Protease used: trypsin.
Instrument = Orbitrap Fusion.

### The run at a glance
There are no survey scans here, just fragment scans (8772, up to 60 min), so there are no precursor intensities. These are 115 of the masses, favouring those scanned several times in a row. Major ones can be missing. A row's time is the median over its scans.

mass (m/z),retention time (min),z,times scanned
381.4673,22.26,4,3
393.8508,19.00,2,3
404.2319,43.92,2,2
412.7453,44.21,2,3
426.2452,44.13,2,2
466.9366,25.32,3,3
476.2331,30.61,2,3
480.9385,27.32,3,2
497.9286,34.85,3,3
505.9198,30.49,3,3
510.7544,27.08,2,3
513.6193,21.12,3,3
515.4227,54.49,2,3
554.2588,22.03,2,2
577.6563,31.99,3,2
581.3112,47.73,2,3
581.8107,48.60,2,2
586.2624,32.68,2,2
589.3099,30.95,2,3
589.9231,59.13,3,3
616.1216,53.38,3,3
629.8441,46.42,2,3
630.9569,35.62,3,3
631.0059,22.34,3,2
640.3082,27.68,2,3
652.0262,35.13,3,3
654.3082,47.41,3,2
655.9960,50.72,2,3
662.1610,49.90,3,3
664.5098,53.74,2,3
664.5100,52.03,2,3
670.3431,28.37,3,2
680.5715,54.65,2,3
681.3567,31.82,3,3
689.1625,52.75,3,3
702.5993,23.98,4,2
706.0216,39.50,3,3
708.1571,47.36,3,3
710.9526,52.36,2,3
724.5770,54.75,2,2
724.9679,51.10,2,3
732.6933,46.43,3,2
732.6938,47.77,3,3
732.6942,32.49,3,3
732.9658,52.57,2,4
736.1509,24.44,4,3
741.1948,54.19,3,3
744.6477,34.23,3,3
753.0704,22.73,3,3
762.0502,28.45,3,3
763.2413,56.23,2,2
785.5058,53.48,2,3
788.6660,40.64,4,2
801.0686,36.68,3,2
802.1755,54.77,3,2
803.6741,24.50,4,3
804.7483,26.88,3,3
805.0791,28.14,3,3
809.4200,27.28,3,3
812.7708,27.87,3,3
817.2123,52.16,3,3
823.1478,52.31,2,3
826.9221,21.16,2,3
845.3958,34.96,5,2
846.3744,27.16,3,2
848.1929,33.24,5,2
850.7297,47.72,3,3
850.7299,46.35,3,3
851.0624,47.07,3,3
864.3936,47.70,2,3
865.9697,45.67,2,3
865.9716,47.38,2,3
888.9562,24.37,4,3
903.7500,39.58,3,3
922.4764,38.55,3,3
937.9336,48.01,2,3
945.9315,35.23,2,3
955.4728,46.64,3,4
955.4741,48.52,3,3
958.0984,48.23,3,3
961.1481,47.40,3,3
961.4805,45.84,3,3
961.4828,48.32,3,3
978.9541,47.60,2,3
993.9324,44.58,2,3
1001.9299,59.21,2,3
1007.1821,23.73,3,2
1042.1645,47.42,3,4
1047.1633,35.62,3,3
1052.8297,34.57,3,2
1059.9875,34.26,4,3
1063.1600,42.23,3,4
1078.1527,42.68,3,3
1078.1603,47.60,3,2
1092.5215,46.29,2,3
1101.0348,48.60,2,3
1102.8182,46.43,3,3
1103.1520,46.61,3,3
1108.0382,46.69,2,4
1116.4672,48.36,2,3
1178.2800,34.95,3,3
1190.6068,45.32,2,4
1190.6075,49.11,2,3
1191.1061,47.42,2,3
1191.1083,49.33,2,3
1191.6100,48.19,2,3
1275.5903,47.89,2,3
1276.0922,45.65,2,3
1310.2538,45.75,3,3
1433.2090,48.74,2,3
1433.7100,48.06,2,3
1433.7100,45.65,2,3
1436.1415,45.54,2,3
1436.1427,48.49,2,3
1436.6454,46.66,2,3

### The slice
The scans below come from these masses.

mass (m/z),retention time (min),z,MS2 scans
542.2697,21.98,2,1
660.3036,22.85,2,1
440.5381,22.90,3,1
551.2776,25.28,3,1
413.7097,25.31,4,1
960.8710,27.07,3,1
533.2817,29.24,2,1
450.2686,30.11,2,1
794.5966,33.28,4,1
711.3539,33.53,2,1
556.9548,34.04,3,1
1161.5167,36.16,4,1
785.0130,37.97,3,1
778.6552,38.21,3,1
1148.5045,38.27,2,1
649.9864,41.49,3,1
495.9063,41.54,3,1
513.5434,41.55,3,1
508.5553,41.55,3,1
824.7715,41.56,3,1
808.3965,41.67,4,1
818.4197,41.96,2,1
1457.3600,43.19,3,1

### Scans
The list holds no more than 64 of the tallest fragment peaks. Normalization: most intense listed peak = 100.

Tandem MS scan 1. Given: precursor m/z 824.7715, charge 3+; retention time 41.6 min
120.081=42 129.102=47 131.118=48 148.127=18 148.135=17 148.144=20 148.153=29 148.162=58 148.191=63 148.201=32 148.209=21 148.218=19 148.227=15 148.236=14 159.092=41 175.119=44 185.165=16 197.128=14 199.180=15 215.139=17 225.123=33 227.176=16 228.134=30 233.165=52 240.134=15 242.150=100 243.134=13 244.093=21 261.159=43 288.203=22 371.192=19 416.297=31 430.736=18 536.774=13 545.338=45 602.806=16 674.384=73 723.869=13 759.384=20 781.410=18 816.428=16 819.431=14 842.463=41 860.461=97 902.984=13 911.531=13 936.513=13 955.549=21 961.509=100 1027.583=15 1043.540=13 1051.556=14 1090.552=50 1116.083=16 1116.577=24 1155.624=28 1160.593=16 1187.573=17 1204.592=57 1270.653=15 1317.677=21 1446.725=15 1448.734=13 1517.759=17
Putative peptide: LQETEKIIAELNETWEEKLR (confident)
Matched peaks: 159.092 -> immonium W; 175.119 -> y1; 199.180 -> internal II-CO; 215.139 -> internal EL-CO; 225.123 -> b2-NH3; 227.176 -> internal II; 228.134 -> internal LN; 242.150 -> b2; 243.134 -> internal EL; 244.093 -> internal NE; 288.203 -> y2; 371.192 -> b3; 416.297 -> y3; 430.736 -> y6^2+; 536.774 -> y8-H2O^2+; 545.338 -> y4; 602.806 -> y9^2+; 674.384 -> y5; 723.869 -> y11^2+; 759.384 -> y12^2+; 842.463 -> b7; 860.461 -> y6; 936.513 -> y15^2+; 955.549 -> b8; 961.509 -> y7; 1051.556 -> y17^2+; 1090.552 -> y8; 1116.083 -> y18^2+; 1116.577 -> y18^2+ M+1; 1155.624 -> b10; 1187.573 -> y9-NH3; 1204.592 -> y9; 1317.677 -> y10; 1446.725 -> y11; 1517.759 -> y12

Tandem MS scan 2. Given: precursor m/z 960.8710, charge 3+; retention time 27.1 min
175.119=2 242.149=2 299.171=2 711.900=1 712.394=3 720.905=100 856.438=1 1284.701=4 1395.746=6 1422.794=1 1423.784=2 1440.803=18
Putative peptide: unidentified

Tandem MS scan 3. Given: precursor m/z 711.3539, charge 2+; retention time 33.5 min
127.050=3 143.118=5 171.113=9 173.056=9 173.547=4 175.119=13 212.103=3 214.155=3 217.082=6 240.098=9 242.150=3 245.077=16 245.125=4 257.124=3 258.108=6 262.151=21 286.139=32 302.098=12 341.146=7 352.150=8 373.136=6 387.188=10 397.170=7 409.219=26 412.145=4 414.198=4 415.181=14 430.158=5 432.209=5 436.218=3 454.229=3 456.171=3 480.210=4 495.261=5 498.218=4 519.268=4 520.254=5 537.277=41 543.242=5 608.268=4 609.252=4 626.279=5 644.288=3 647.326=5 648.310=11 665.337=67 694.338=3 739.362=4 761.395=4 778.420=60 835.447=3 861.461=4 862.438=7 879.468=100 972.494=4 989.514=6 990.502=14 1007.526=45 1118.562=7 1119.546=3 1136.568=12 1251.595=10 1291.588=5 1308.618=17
Putative peptide: LGDEQTLQQFSR (confident)
Matched peaks: 143.118 -> a2; 171.113 -> b2; 173.056 -> internal GD; 175.119 -> y1; 214.155 -> internal LQ-CO; 217.082 -> internal DE-CO; 240.098 -> internal EQ-H2O; 242.150 -> internal LQ; 245.077 -> internal DE; 245.125 -> y2-NH3; 257.124 -> internal QQ; 258.108 -> internal EQ; 262.151 -> y2; 286.139 -> b3; 302.098 -> internal GDE; 373.136 -> internal DEQ; 387.188 -> a4; 397.170 -> b4-H2O; 409.219 -> y3; 415.181 -> b4; 430.158 -> internal GDEQ; 495.261 -> y8-H2O^2+; 519.268 -> y4-H2O; 520.254 -> y4-NH3; 537.277 -> y4; 543.242 -> b5; 626.279 -> b6-H2O; 644.288 -> b6; 647.326 -> y5-H2O; 648.310 -> y5-NH3; 665.337 -> y5; 739.362 -> b7-H2O; 761.395 -> y6-NH3; 778.420 -> y6; 861.461 -> y7-H2O; 862.438 -> y7-NH3; 879.468 -> y7; 989.514 -> y8-H2O; 990.502 -> y8-NH3; 1007.526 -> y8; 1118.562 -> y9-H2O; 1119.546 -> y9-NH3; 1136.568 -> y9; 1251.595 -> y10; 1291.588 -> y11-NH3; 1308.618 -> y11

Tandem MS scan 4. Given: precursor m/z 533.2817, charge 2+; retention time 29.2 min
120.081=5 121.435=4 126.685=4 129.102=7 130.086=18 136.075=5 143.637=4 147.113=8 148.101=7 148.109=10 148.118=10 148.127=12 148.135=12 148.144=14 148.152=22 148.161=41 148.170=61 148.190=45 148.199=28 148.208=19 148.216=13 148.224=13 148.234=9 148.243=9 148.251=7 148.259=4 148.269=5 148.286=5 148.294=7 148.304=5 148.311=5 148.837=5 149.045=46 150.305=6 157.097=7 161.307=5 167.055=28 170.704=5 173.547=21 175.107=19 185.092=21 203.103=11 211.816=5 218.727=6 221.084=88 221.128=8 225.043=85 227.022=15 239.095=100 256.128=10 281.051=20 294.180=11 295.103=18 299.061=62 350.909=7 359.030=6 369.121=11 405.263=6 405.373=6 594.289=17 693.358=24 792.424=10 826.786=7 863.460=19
Putative peptide: TTAVVNGEFK (confident)
Matched peaks: 120.081 -> immonium F; 129.102 -> y1-H2O; 130.086 -> y1-NH3; 147.113 -> y1; 175.107 -> a2; 185.092 -> b2-H2O; 203.103 -> b2; 256.128 -> b3-H2O; 294.180 -> y2; 594.289 -> y5; 693.358 -> y6; 792.424 -> y7; 863.460 -> y8

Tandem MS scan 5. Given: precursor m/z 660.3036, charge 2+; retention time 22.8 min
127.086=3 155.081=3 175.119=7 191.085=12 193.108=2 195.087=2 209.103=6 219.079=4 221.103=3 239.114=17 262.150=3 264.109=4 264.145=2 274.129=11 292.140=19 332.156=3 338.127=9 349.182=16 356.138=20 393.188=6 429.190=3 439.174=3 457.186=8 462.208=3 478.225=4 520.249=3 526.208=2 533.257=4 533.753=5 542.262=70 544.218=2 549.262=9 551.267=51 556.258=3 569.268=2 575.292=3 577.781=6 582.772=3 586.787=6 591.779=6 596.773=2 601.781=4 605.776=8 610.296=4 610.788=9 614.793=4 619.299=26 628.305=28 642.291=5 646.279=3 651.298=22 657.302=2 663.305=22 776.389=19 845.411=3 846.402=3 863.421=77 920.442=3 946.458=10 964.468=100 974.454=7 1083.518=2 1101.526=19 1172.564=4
Putative peptide: M[Oxidation]AHTSLNAESSR (confident)
Matched peaks: 155.081 -> b2-CH4SO; 175.119 -> y1; 191.085 -> a2; 209.103 -> internal AH; 219.079 -> b2; 221.103 -> internal HT-H2O; 239.114 -> internal HT; 262.150 -> y2; 292.140 -> b3-CH4SO; 332.156 -> y6^2+; 338.127 -> b3-H2O; 349.182 -> y3; 356.138 -> b3; 393.188 -> b4-CH4SO; 429.190 -> a4; 439.174 -> b4-H2O; 457.186 -> b4; 478.225 -> y4; 526.208 -> b5-H2O; 542.262 -> y10-H2O^2+; 544.218 -> b5; 549.262 -> y5; 551.267 -> y10^2+; 577.781 -> y11-H2O^2+; 586.787 -> y11^2+; 628.305 -> parent-CH4SO^2+; 646.279 -> y6-NH3; 651.298 -> parent-H2O^2+; 657.302 -> b6; 663.305 -> y6; 776.389 -> y7; 845.411 -> y8-H2O; 846.402 -> y8-NH3; 863.421 -> y8; 946.458 -> y9-H2O; 964.468 -> y9; 1083.518 -> y10-H2O; 1101.526 -> y10; 1172.564 -> y11

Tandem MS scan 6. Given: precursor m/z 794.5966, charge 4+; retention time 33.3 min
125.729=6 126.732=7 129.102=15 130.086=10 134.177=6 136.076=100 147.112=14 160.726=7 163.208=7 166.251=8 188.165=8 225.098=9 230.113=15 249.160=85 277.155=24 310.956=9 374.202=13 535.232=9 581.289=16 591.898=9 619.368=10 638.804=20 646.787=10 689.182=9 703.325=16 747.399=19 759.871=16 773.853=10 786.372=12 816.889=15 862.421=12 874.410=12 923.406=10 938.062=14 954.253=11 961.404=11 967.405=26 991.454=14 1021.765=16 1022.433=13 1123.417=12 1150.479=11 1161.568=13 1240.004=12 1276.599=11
Putative peptide: LYAQSHGYDDYDDNLEDGEIDERDSLK (fairly confident)
Matched peaks: 129.102 -> y1-H2O; 130.086 -> y1-NH3; 136.076 -> immonium Y; 147.112 -> y1; 225.098 -> internal SH; 249.160 -> a2; 277.155 -> b2; 374.202 -> y6^2+; 581.289 -> y10^2+; 638.804 -> y11^2+; 703.325 -> y12^2+; 747.399 -> y6; 759.871 -> y13^2+; 816.889 -> y14^2+; 862.421 -> y7; 874.410 -> y15^2+; 923.406 -> y16-NH3^2+; 1150.479 -> b10; 1161.568 -> y10; 1276.599 -> y11

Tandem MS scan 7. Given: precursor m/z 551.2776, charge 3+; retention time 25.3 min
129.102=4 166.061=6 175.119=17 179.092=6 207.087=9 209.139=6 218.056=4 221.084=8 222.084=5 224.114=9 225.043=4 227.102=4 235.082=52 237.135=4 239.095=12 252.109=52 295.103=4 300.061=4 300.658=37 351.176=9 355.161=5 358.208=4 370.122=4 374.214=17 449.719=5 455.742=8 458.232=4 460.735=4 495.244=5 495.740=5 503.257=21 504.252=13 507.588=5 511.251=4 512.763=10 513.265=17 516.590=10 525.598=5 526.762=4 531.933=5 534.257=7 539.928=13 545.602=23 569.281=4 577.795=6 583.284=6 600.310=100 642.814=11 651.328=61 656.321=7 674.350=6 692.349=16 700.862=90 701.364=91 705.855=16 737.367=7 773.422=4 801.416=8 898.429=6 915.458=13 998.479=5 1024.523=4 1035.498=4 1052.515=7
Putative peptide: NHVFRFNHPEQAR (confident)
Matched peaks: 175.119 -> y1; 209.139 -> internal HV-CO; 224.114 -> a2; 227.102 -> internal PE; 235.082 -> b2-NH3; 237.135 -> internal HV; 252.109 -> b2; 300.658 -> y5^2+; 351.176 -> b3; 355.161 -> internal PEQ; 374.214 -> y3; 449.719 -> b7-NH3^2+; 458.232 -> b7^2+; 503.257 -> y4; 513.265 -> y12^3+; 526.762 -> b8^2+; 545.602 -> parent-NH3^3+; 569.281 -> y9-NH3^2+; 577.795 -> y9^2+; 583.284 -> y5-NH3; 600.310 -> y5; 642.814 -> y10-NH3^2+; 651.328 -> y10^2+; 692.349 -> y11-NH3^2+; 700.862 -> y11^2+; 701.364 -> y11^2+ M+1; 737.367 -> y6; 773.422 -> a6; 801.416 -> b6; 898.429 -> b7-NH3; 915.458 -> b7; 998.479 -> y8; 1024.523 -> a8; 1035.498 -> b8-NH3; 1052.515 -> b8

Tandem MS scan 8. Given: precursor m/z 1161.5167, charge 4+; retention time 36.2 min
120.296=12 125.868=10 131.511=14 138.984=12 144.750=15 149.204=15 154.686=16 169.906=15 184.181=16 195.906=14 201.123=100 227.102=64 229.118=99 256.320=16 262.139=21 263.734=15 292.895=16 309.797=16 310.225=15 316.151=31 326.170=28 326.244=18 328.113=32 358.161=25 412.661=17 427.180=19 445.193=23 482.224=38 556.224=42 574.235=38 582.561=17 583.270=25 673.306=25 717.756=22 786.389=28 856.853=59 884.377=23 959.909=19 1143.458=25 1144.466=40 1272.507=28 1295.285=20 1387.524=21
Putative peptide: unassigned

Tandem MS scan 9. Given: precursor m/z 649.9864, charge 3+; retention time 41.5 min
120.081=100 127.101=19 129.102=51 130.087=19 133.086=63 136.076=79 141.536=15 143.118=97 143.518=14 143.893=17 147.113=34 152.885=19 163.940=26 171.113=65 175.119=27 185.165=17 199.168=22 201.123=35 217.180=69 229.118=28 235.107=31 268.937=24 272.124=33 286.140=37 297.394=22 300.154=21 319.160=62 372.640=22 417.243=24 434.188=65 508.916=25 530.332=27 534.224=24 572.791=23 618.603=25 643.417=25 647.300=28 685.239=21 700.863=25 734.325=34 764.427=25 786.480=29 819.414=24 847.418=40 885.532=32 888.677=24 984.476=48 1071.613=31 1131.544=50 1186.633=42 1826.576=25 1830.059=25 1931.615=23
Putative peptide: VADFDGVLFHISNVN[Deamidated]GDK (confident)
Matched peaks: 120.081 -> immonium F; 129.102 -> y1-H2O; 130.087 -> y1-NH3; 143.118 -> a2; 147.113 -> y1; 171.113 -> b2; 272.124 -> internal DGV; 286.140 -> b3; 319.160 -> y3; 434.188 -> y4; 647.300 -> y6; 700.863 -> y13^2+; 734.325 -> y7; 847.418 -> y8; 984.476 -> y9; 1131.544 -> y10

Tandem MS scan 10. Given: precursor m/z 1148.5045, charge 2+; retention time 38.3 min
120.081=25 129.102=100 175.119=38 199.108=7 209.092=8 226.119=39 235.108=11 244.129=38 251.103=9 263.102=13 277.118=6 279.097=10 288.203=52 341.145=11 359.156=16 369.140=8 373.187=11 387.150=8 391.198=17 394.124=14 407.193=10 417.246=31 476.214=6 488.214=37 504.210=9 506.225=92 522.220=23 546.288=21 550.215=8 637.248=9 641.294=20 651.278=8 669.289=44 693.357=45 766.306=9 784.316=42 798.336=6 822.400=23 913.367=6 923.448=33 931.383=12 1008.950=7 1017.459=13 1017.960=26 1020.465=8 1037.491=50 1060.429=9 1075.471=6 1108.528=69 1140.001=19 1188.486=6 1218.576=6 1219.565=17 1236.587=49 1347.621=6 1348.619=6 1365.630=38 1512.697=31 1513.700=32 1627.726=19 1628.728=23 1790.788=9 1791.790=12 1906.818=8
Putative peptide: FDKDYDFEQANTEFEELR (confident)
Matched peaks: 120.081 -> immonium F; 175.119 -> y1; 235.108 -> a2; 244.129 -> internal DK; 251.103 -> internal DY-CO; 263.102 -> b2; 277.118 -> internal FE; 279.097 -> internal DY; 288.203 -> y2; 359.156 -> internal DKD; 373.187 -> b3-H2O; 391.198 -> b3; 394.124 -> internal DYD; 407.193 -> internal KDY; 417.246 -> y3; 476.214 -> internal FEQA; 488.214 -> b4-H2O; 506.225 -> b4; 522.220 -> internal DKDY; 546.288 -> y4; 641.294 -> a5; 651.278 -> b5-H2O; 669.289 -> b5; 693.357 -> y5; 766.306 -> b6-H2O; 784.316 -> b6; 822.400 -> y6; 913.367 -> b7-H2O; 923.448 -> y7; 931.383 -> b7; 1008.950 -> y16-NH3^2+; 1017.459 -> y16^2+; 1017.960 -> y16^2+ M+1; 1020.465 -> y8-NH3; 1037.491 -> y8; 1060.429 -> b8; 1108.528 -> y9; 1140.001 -> parent-NH3^2+; 1188.486 -> b9; 1218.576 -> y10-H2O; 1219.565 -> y10-NH3; 1236.587 -> y10; 1347.621 -> y11-H2O; 1348.619 -> y11-H2O M+1; 1365.630 -> y11; 1512.697 -> y12; 1513.700 -> y12 M+1; 1627.726 -> y13; 1628.728 -> y13 M+1; 1790.788 -> y14; 1791.790 -> y14 M+1

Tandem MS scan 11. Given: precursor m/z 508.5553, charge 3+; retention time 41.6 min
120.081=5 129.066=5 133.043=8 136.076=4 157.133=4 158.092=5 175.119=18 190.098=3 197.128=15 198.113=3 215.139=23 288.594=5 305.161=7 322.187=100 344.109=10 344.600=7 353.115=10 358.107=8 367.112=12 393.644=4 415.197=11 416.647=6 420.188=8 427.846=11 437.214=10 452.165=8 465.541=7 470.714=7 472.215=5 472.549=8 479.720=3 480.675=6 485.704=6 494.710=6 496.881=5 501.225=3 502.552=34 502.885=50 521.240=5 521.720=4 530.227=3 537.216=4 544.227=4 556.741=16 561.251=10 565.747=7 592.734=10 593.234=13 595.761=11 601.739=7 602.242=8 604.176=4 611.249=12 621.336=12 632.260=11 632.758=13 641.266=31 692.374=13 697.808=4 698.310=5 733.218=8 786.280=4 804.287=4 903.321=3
Putative peptide: EIC[Carbamidomethyl]YEVALADFR with a calcium ion in place of two protons (+37.947 Da); the site is not settled (fairly confident)
Matched peaks: 120.081 -> immonium F; 133.043 -> immonium C(cam); 136.076 -> immonium Y; 158.092 -> y1-NH3; 175.119 -> y1; 215.139 -> a2; 305.161 -> y2-NH3; 322.187 -> y2; 420.188 -> y3-NH3; 427.846 -> y10^3+; 437.214 -> y3; 465.541 -> y11^3+; 470.714 -> y8-H2O^2+; 479.720 -> y8^2+; 502.552 -> parent-H2O^3+; 502.885 -> parent-NH3^3+; 561.251 -> y9^2+; 604.176 -> internal IC[Carbamidomethyl]YE[Cation:Ca]; 621.336 -> y5; 632.260 -> y10-H2O^2+; 632.758 -> y10-NH3^2+; 641.266 -> y10^2+; 692.374 -> y6; 697.808 -> y11^2+; 698.310 -> y11^2+ M+1; 733.218 -> b5; 903.321 -> b7

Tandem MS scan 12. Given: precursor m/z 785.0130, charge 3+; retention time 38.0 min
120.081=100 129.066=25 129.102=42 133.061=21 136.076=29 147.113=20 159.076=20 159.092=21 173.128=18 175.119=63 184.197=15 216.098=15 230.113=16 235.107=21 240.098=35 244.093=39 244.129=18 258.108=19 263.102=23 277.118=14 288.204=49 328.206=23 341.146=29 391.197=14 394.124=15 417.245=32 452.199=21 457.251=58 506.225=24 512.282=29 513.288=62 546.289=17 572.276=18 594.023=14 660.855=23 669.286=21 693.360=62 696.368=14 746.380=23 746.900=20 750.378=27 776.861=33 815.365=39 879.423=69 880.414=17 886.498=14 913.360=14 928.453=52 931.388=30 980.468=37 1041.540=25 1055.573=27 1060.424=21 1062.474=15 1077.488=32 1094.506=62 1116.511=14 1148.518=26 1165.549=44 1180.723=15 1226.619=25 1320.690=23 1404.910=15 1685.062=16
Relative to scan 10, this peptide measures about 57.02 Da heavier. The peaks in common include scan 10's b5, b7, b8, y1, y2, y3, y4 and y5. Moved by the same mass: that scan's y6 to 879.423, y7 to 980.468, y8 to 1094.506, y9 to 1165.549.
Putative peptide: FDKDYDFEQANTE[Carbamidomethyl]FEELR (leaning)
Matched peaks: 120.081 -> immonium F; 136.076 -> immonium Y; 175.119 -> y1; 216.098 -> internal NT; 230.113 -> internal EQ-CO; 235.107 -> a2; 240.098 -> internal EQ-H2O; 244.129 -> internal DK; 258.108 -> internal EQ; 263.102 -> b2; 277.118 -> internal FE; 288.204 -> y2; 391.197 -> b3; 394.124 -> internal DYD; 417.245 -> y3; 506.225 -> b4; 546.289 -> y4; 669.286 -> b5; 693.360 -> y5; 879.423 -> y6; 913.360 -> b7-H2O; 931.388 -> b7; 980.468 -> y7; 1060.424 -> b8; 1077.488 -> y8-NH3; 1094.506 -> y8; 1148.518 -> y9-NH3; 1165.549 -> y9

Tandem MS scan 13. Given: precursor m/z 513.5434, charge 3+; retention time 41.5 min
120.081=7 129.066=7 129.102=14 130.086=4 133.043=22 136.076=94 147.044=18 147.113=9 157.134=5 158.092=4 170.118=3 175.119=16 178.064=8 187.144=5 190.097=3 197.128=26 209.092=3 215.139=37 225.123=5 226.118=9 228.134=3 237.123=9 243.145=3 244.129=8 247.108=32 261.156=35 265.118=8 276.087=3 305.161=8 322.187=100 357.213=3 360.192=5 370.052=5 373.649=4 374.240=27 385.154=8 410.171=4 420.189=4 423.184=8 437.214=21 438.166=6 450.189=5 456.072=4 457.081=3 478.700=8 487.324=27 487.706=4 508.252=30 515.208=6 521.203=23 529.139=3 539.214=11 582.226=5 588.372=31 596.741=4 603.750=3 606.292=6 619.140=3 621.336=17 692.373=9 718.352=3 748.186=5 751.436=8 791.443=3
Compared with scan 11, the neutral mass is about 14.96 Da heavier. Recurring here: scan 11's y1, y2, y3, y5 and y6. Moved by the same mass: that scan's b5 to 748.186.
Putative peptide: EIC[Carbamidomethyl]YEVALADFR plus an iron(III) ion in place of three protons (+52.911 Da), site not determined (fairly confident)
Matched peaks: 120.081 -> immonium F; 133.043 -> immonium C(cam); 136.076 -> immonium Y; 158.092 -> y1-NH3; 175.119 -> y1; 305.161 -> y2-NH3; 322.187 -> y2; 420.189 -> y3-NH3; 437.214 -> y3; 456.072 -> b3; 508.252 -> y4; 619.140 -> b4; 621.336 -> y5; 692.373 -> y6; 748.186 -> b5; 791.443 -> y7

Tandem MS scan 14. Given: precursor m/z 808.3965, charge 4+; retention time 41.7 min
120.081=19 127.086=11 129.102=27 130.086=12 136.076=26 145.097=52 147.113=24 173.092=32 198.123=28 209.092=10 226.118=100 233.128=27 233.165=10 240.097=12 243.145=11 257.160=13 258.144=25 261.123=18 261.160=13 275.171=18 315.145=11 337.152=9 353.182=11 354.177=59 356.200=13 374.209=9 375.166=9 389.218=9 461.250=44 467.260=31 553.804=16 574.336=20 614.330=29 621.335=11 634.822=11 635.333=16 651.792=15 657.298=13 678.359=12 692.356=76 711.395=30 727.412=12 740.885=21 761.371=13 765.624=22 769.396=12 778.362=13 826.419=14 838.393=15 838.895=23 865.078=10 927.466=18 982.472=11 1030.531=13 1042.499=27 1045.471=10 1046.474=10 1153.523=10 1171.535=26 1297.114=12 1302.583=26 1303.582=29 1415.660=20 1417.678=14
Putative peptide: ATPQQLFVLE[Methyl]HYNPYLMEDTDHLWQK (fairly confident)
Matched peaks: 120.081 -> immonium F; 129.102 -> y1-H2O; 130.086 -> y1-NH3; 136.076 -> immonium Y; 145.097 -> a2; 147.113 -> y1; 173.092 -> b2; 257.160 -> y2-H2O; 258.144 -> y2-NH3; 275.171 -> y2; 354.177 -> internal PQQ; 356.200 -> y5^2+; 374.209 -> internal PYL; 375.166 -> internal YNP; 389.218 -> internal QLF; 461.250 -> y3; 467.260 -> internal PQQL; 574.336 -> y4; 614.330 -> internal PQQLF; 621.335 -> b6-H2O; 651.792 -> y10^2+; 711.395 -> y5; 769.396 -> b7-NH3; 826.419 -> y6; 838.393 -> y13^2+; 838.895 -> y13^2+ M+1; 927.466 -> y7; 1042.499 -> y8; 1045.471 -> y16^2+; 1153.523 -> y9-H2O; 1171.535 -> y9; 1302.583 -> y10; 1303.582 -> y10 M+1; 1415.660 -> y11

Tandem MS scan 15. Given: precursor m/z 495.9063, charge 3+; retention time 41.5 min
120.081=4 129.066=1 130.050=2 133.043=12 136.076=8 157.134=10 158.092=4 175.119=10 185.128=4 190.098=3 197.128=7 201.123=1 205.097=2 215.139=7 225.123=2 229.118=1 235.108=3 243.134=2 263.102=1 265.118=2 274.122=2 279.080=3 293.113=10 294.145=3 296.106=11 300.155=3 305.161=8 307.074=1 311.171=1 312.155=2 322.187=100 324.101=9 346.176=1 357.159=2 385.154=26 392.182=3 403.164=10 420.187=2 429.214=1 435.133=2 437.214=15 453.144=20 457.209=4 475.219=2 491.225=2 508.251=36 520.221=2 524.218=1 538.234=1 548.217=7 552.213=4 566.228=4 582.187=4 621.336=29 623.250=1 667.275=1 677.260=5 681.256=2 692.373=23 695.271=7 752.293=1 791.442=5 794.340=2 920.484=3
Relative to scan 11, the neutral mass is about 37.95 Da lighter. Recurring here: scan 11's y1, y2, y3, y5 and y6. Shifted by that mass: scan 11's b5 to 695.271.
Putative peptide: EIC[Carbamidomethyl]YEVALADFR (confident)
Matched peaks: 120.081 -> immonium F; 133.043 -> immonium C(cam); 136.076 -> immonium Y; 157.134 -> internal AL-CO; 158.092 -> y1-NH3; 175.119 -> y1; 185.128 -> internal AL; 201.123 -> internal EV-CO; 215.139 -> a2; 225.123 -> b2-H2O; 229.118 -> internal EV; 235.108 -> internal DF-CO; 243.134 -> b2; 263.102 -> internal DF; 265.118 -> internal YE-CO; 274.122 -> internal IC[Carbamidomethyl]; 293.113 -> internal YE; 296.106 -> internal C[Carbamidomethyl]Y-CO; 300.155 -> internal EVA; 305.161 -> y2-NH3; 311.171 -> y5^2+; 322.187 -> y2; 324.101 -> internal C[Carbamidomethyl]Y; 385.154 -> b3-H2O; 392.182 -> internal YEV; 403.164 -> b3; 420.187 -> y3-NH3; 435.133 -> internal C[Carbamidomethyl]YE-H2O; 437.214 -> y3; 453.144 -> internal C[Carbamidomethyl]YE; 491.225 -> y4-NH3; 508.251 -> y4; 538.234 -> a4; 548.217 -> b4-H2O; 552.213 -> internal C[Carbamidomethyl]YEV; 566.228 -> b4; 621.336 -> y5; 667.275 -> a5; 677.260 -> b5-H2O; 692.373 -> y6; 695.271 -> b5; 791.442 -> y7; 794.340 -> b6; 920.484 -> y8

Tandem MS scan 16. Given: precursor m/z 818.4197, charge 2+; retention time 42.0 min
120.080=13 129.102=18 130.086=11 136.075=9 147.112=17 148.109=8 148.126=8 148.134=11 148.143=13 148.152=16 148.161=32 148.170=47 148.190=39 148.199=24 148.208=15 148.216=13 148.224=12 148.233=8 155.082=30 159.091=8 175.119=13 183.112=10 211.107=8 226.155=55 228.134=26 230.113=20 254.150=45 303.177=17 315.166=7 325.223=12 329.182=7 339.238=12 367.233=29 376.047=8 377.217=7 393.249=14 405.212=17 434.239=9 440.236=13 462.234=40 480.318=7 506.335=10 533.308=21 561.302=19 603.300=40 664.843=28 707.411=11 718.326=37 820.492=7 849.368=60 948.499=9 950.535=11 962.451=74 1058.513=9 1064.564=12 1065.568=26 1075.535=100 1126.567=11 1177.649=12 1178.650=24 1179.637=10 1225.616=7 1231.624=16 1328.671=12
Putative peptide: [Gln->pyro-Glu]-QPVPGVLLMDYHQR (confident)
Matched peaks: 136.075 -> immonium Y; 175.119 -> y1; 254.150 -> internal VPG; 303.177 -> y2; 367.233 -> internal PGVL; 377.217 -> a4; 405.212 -> b4; 434.239 -> a5; 440.236 -> y3; 462.234 -> b5; 480.318 -> internal PGVLL; 533.308 -> a6; 561.302 -> b6; 603.300 -> y4; 664.843 -> y11^2+; 718.326 -> y5; 849.368 -> y6; 962.451 -> y7; 1058.513 -> y8-NH3; 1075.535 -> y8; 1231.624 -> y10; 1328.671 -> y11

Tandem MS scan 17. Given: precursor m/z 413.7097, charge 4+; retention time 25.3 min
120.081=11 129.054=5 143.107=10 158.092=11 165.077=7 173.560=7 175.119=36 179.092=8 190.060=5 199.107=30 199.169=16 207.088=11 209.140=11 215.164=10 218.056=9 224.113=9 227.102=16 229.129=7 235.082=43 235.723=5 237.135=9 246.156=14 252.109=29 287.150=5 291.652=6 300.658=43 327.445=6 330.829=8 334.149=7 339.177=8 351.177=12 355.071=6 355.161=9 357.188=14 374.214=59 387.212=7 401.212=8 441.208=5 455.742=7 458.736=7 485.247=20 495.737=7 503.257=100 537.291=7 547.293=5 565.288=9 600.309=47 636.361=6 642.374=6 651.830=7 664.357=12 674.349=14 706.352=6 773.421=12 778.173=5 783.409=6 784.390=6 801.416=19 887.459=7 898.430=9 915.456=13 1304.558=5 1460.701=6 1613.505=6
Same neutral mass as scan 7, at another charge and at about the same time. Shared peaks include that scan's b3, b6, b7, y1, y3, y4, y5 and y5^2+.
Putative peptide: NHVFRFNHPEQAR (confident)
Matched peaks: 120.081 -> immonium F; 158.092 -> y1-NH3; 175.119 -> y1; 199.107 -> internal PE-CO; 209.140 -> internal HV-CO; 224.113 -> a2; 227.102 -> internal PE; 229.129 -> y2-NH3; 235.082 -> b2-NH3; 237.135 -> internal HV; 246.156 -> y2; 252.109 -> b2; 291.652 -> y5-H2O^2+; 300.658 -> y5^2+; 334.149 -> b3-NH3; 351.177 -> b3; 355.161 -> internal PEQ; 357.188 -> y3-NH3; 374.214 -> y3; 401.212 -> b6^2+; 485.247 -> y4-H2O; 503.257 -> y4; 565.288 -> internal FRFN; 600.309 -> y5; 773.421 -> a6; 783.409 -> b6-H2O; 784.390 -> b6-NH3; 801.416 -> b6; 887.459 -> a7; 898.430 -> b7-NH3; 915.456 -> b7

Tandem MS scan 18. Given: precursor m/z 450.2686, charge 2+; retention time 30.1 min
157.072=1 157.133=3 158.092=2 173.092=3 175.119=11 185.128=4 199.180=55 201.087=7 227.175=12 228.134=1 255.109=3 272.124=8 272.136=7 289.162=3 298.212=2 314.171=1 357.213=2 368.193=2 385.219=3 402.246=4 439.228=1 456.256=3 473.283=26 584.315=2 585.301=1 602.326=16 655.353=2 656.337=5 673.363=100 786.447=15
Putative peptide: IIAEALNR (confident)
Matched peaks: 157.133 -> internal IA-CO; 158.092 -> y1-NH3; 173.092 -> internal AE-CO; 175.119 -> y1; 185.128 -> internal IA; 199.180 -> a2; 201.087 -> internal AE; 227.175 -> b2; 228.134 -> internal LN; 272.124 -> internal AEA; 272.136 -> y2-NH3; 289.162 -> y2; 298.212 -> b3; 314.171 -> internal IAE; 385.219 -> y3-NH3; 402.246 -> y3; 456.256 -> y4-NH3; 473.283 -> y4; 584.315 -> y5-H2O; 585.301 -> y5-NH3; 602.326 -> y5; 655.353 -> y6-H2O; 656.337 -> y6-NH3; 673.363 -> y6; 786.447 -> y7

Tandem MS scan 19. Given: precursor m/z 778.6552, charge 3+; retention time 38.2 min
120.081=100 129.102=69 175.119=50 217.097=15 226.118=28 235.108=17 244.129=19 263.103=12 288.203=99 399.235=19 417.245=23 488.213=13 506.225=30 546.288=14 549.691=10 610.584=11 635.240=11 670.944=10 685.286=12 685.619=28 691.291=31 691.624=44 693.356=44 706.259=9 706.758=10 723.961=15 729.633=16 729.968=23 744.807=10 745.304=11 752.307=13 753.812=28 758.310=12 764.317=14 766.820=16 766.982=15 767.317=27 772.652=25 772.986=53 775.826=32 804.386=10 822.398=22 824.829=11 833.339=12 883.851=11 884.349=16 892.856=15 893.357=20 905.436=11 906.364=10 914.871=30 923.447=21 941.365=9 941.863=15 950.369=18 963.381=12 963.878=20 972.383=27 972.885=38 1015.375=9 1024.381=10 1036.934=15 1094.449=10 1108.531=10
Against scan 10, the neutral mass is about 37.95 Da heavier. Recurring here: that scan's y1, y2, y3, y4, y5, y6, y7 and y9.
Putative peptide: FDKDYDFEQANTEFEELR + a calcium ion in place of two protons (+37.947 Da) (site open) (fairly confident)
Matched peaks: 120.081 -> immonium F; 175.119 -> y1; 235.108 -> a2; 244.129 -> internal DK; 263.103 -> b2; 288.203 -> y2; 399.235 -> y3-H2O; 417.245 -> y3; 488.213 -> b4-H2O; 506.225 -> b4; 546.288 -> y4; 549.691 -> b8^2+; 691.291 -> y16^3+; 691.624 -> y16^3+ M+1; 693.356 -> y5; 706.259 -> b11^2+; 706.758 -> b11^2+ M+1; 729.633 -> y17^3+; 729.968 -> y17^3+ M+1; 766.820 -> y12-H2O^2+; 767.317 -> y12-NH3^2+; 772.652 -> parent-H2O^3+; 772.986 -> parent-NH3^3+; 775.826 -> y12^2+; 804.386 -> y6-H2O; 822.398 -> y6; 824.829 -> y13-NH3^2+; 833.339 -> y13^2+; 905.436 -> y7-H2O; 906.364 -> y14-NH3^2+; 914.871 -> y14^2+; 923.447 -> y7; 963.381 -> y15-H2O^2+; 963.878 -> y15-NH3^2+; 972.383 -> y15^2+; 972.885 -> y15^2+ M+1; 1015.375 -> b16-NH3^2+; 1108.531 -> y9

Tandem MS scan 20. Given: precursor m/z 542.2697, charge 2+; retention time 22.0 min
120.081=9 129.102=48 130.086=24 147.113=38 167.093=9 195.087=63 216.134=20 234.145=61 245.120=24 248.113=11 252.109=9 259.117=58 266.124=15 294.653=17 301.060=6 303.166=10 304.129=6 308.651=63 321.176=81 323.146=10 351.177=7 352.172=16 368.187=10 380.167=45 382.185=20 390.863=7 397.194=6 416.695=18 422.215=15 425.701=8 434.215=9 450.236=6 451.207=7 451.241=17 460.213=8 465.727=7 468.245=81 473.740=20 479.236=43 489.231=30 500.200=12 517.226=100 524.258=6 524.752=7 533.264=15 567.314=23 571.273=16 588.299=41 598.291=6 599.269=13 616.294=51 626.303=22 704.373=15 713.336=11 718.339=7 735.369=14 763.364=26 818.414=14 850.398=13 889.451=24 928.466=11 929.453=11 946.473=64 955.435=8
Putative peptide: HGANHVFSSK (confident)
Matched peaks: 120.081 -> immonium F; 129.102 -> y1-H2O; 130.086 -> y1-NH3; 147.113 -> y1; 167.093 -> a2; 195.087 -> b2; 216.134 -> y2-H2O; 234.145 -> y2; 248.113 -> b3-H2O; 252.109 -> internal NH; 259.117 -> b5^2+; 266.124 -> b3; 303.166 -> y3-H2O; 308.651 -> b6^2+; 321.176 -> y3; 323.146 -> internal ANH; 351.177 -> internal NHV; 352.172 -> a4; 380.167 -> b4; 382.185 -> b7^2+; 416.695 -> b8-H2O^2+; 422.215 -> internal ANHV; 425.701 -> b8^2+; 450.236 -> y4-H2O; 460.213 -> b9-H2O^2+; 468.245 -> y4; 473.740 -> y9^2+; 489.231 -> a5; 500.200 -> b5-NH3; 517.226 -> b5; 533.264 -> parent-H2O^2+; 567.314 -> y5; 588.299 -> a6; 599.269 -> b6-NH3; 616.294 -> b6; 704.373 -> y6; 735.369 -> a7; 763.364 -> b7; 818.414 -> y7; 850.398 -> b8; 889.451 -> y8; 928.466 -> y9-H2O; 929.453 -> y9-NH3; 946.473 -> y9

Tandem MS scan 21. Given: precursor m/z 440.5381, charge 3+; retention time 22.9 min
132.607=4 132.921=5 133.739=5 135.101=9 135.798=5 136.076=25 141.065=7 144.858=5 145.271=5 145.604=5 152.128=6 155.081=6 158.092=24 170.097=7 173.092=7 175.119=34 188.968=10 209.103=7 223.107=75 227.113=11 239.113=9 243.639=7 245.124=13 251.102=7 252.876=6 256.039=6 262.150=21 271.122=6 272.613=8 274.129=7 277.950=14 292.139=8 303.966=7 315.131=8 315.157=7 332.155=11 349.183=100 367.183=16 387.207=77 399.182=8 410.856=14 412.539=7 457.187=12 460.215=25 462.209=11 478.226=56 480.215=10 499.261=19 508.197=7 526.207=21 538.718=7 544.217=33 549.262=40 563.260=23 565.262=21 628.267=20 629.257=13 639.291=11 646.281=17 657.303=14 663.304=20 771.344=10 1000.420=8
The same neutral mass as scan 5, at another charge and at about the same time. Shared peaks include scan 5's b6, y1, y2, y3, y4, y5, y6 and y6^2+.
Putative peptide: M[Oxidation]AHTSLNAESSR (confident)
Matched peaks: 155.081 -> b2-CH4SO; 158.092 -> y1-NH3; 175.119 -> y1; 209.103 -> internal AH; 239.113 -> internal HT; 245.124 -> y2-NH3; 262.150 -> y2; 272.613 -> b5^2+; 292.139 -> b3-CH4SO; 315.131 -> internal NAE; 332.155 -> y6^2+; 349.183 -> y3; 457.187 -> b4; 460.215 -> y4-H2O; 478.226 -> y4; 526.207 -> b5-H2O; 544.217 -> b5; 549.262 -> y5; 639.291 -> b6-H2O; 646.281 -> y6-NH3; 657.303 -> b6; 663.304 -> y6; 771.344 -> b7

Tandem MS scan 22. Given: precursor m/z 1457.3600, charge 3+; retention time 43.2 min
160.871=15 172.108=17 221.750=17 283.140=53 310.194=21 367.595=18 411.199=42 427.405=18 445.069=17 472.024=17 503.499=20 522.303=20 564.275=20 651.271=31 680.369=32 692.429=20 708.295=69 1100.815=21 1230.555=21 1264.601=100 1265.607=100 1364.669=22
Putative peptide: unidentified

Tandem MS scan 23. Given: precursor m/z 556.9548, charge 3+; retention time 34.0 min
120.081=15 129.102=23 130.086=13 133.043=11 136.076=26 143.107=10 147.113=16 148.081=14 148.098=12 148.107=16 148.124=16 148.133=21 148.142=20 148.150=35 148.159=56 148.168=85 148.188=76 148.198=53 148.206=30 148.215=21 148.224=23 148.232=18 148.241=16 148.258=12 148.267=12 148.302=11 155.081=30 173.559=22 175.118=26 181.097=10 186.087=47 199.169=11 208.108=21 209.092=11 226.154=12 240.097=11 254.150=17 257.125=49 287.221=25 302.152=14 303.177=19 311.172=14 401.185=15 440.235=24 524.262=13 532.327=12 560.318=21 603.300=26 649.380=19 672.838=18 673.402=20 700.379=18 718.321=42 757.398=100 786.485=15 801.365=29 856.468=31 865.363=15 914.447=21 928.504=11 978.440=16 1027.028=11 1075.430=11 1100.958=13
Relative to scan 16, the neutral mass is about 33.02 Da heavier. The peaks in common include that scan's y1, y2, y3, y4 and y5.
Putative peptide: QPVPGVLLM[Oxidation]DYHQR (confident)
Matched peaks: 136.076 -> immonium Y; 175.118 -> y1; 208.108 -> b2-H2O; 209.092 -> b2-NH3; 254.150 -> internal VPG; 302.152 -> y4^2+; 303.177 -> y2; 440.235 -> y3; 560.318 -> b6-H2O; 603.300 -> y4; 672.838 -> y11^2+; 673.402 -> b7-H2O; 718.321 -> y5; 786.485 -> b8-H2O; 801.365 -> y6-CH4SO; 865.363 -> y6; 914.447 -> y7-CH4SO; 978.440 -> y7

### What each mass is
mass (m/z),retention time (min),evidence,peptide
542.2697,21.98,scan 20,HGANHVFSSK
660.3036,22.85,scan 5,M[Oxidation]AHTSLNAESSR
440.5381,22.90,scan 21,M[Oxidation]AHTSLNAESSR
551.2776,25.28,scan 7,NHVFRFNHPEQAR
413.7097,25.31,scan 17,NHVFRFNHPEQAR
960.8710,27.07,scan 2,unknown
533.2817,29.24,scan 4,TTAVVNGEFK
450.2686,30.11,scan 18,IIAEALNR
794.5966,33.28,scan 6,LYAQSHGYDDYDDNLEDGEIDERDSLK
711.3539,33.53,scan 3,LGDEQTLQQFSR
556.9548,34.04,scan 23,QPVPGVLLM[Oxidation]DYHQR
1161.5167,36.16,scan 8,unknown
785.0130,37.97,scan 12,FDKDYDFEQANTE[Carbamidomethyl]FEELR (uncertain)
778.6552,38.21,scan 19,FDKDYDFEQANTEFEELR + a calcium ion in place of two protons (+37.947 Da) (site open)
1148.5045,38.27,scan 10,FDKDYDFEQANTEFEELR
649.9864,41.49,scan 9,VADFDGVLFHISNVN[Deamidated]GDK
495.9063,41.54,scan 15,EIC[Carbamidomethyl]YEVALADFR
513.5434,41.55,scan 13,"EIC[Carbamidomethyl]YEVALADFR and an iron(III) ion in place of three protons (+52.911 Da), position not fixed by the fragments"
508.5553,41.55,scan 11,"EIC[Carbamidomethyl]YEVALADFR plus a calcium ion in place of two protons (+37.947 Da), site not determined"
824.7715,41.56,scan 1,LQETEKIIAELNETWEEKLR
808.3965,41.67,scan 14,ATPQQLFVLE[Methyl]HYNPYLMEDTDHLWQK
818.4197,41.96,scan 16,[Gln->pyro-Glu]-QPVPGVLLMDYHQR
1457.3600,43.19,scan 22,unknown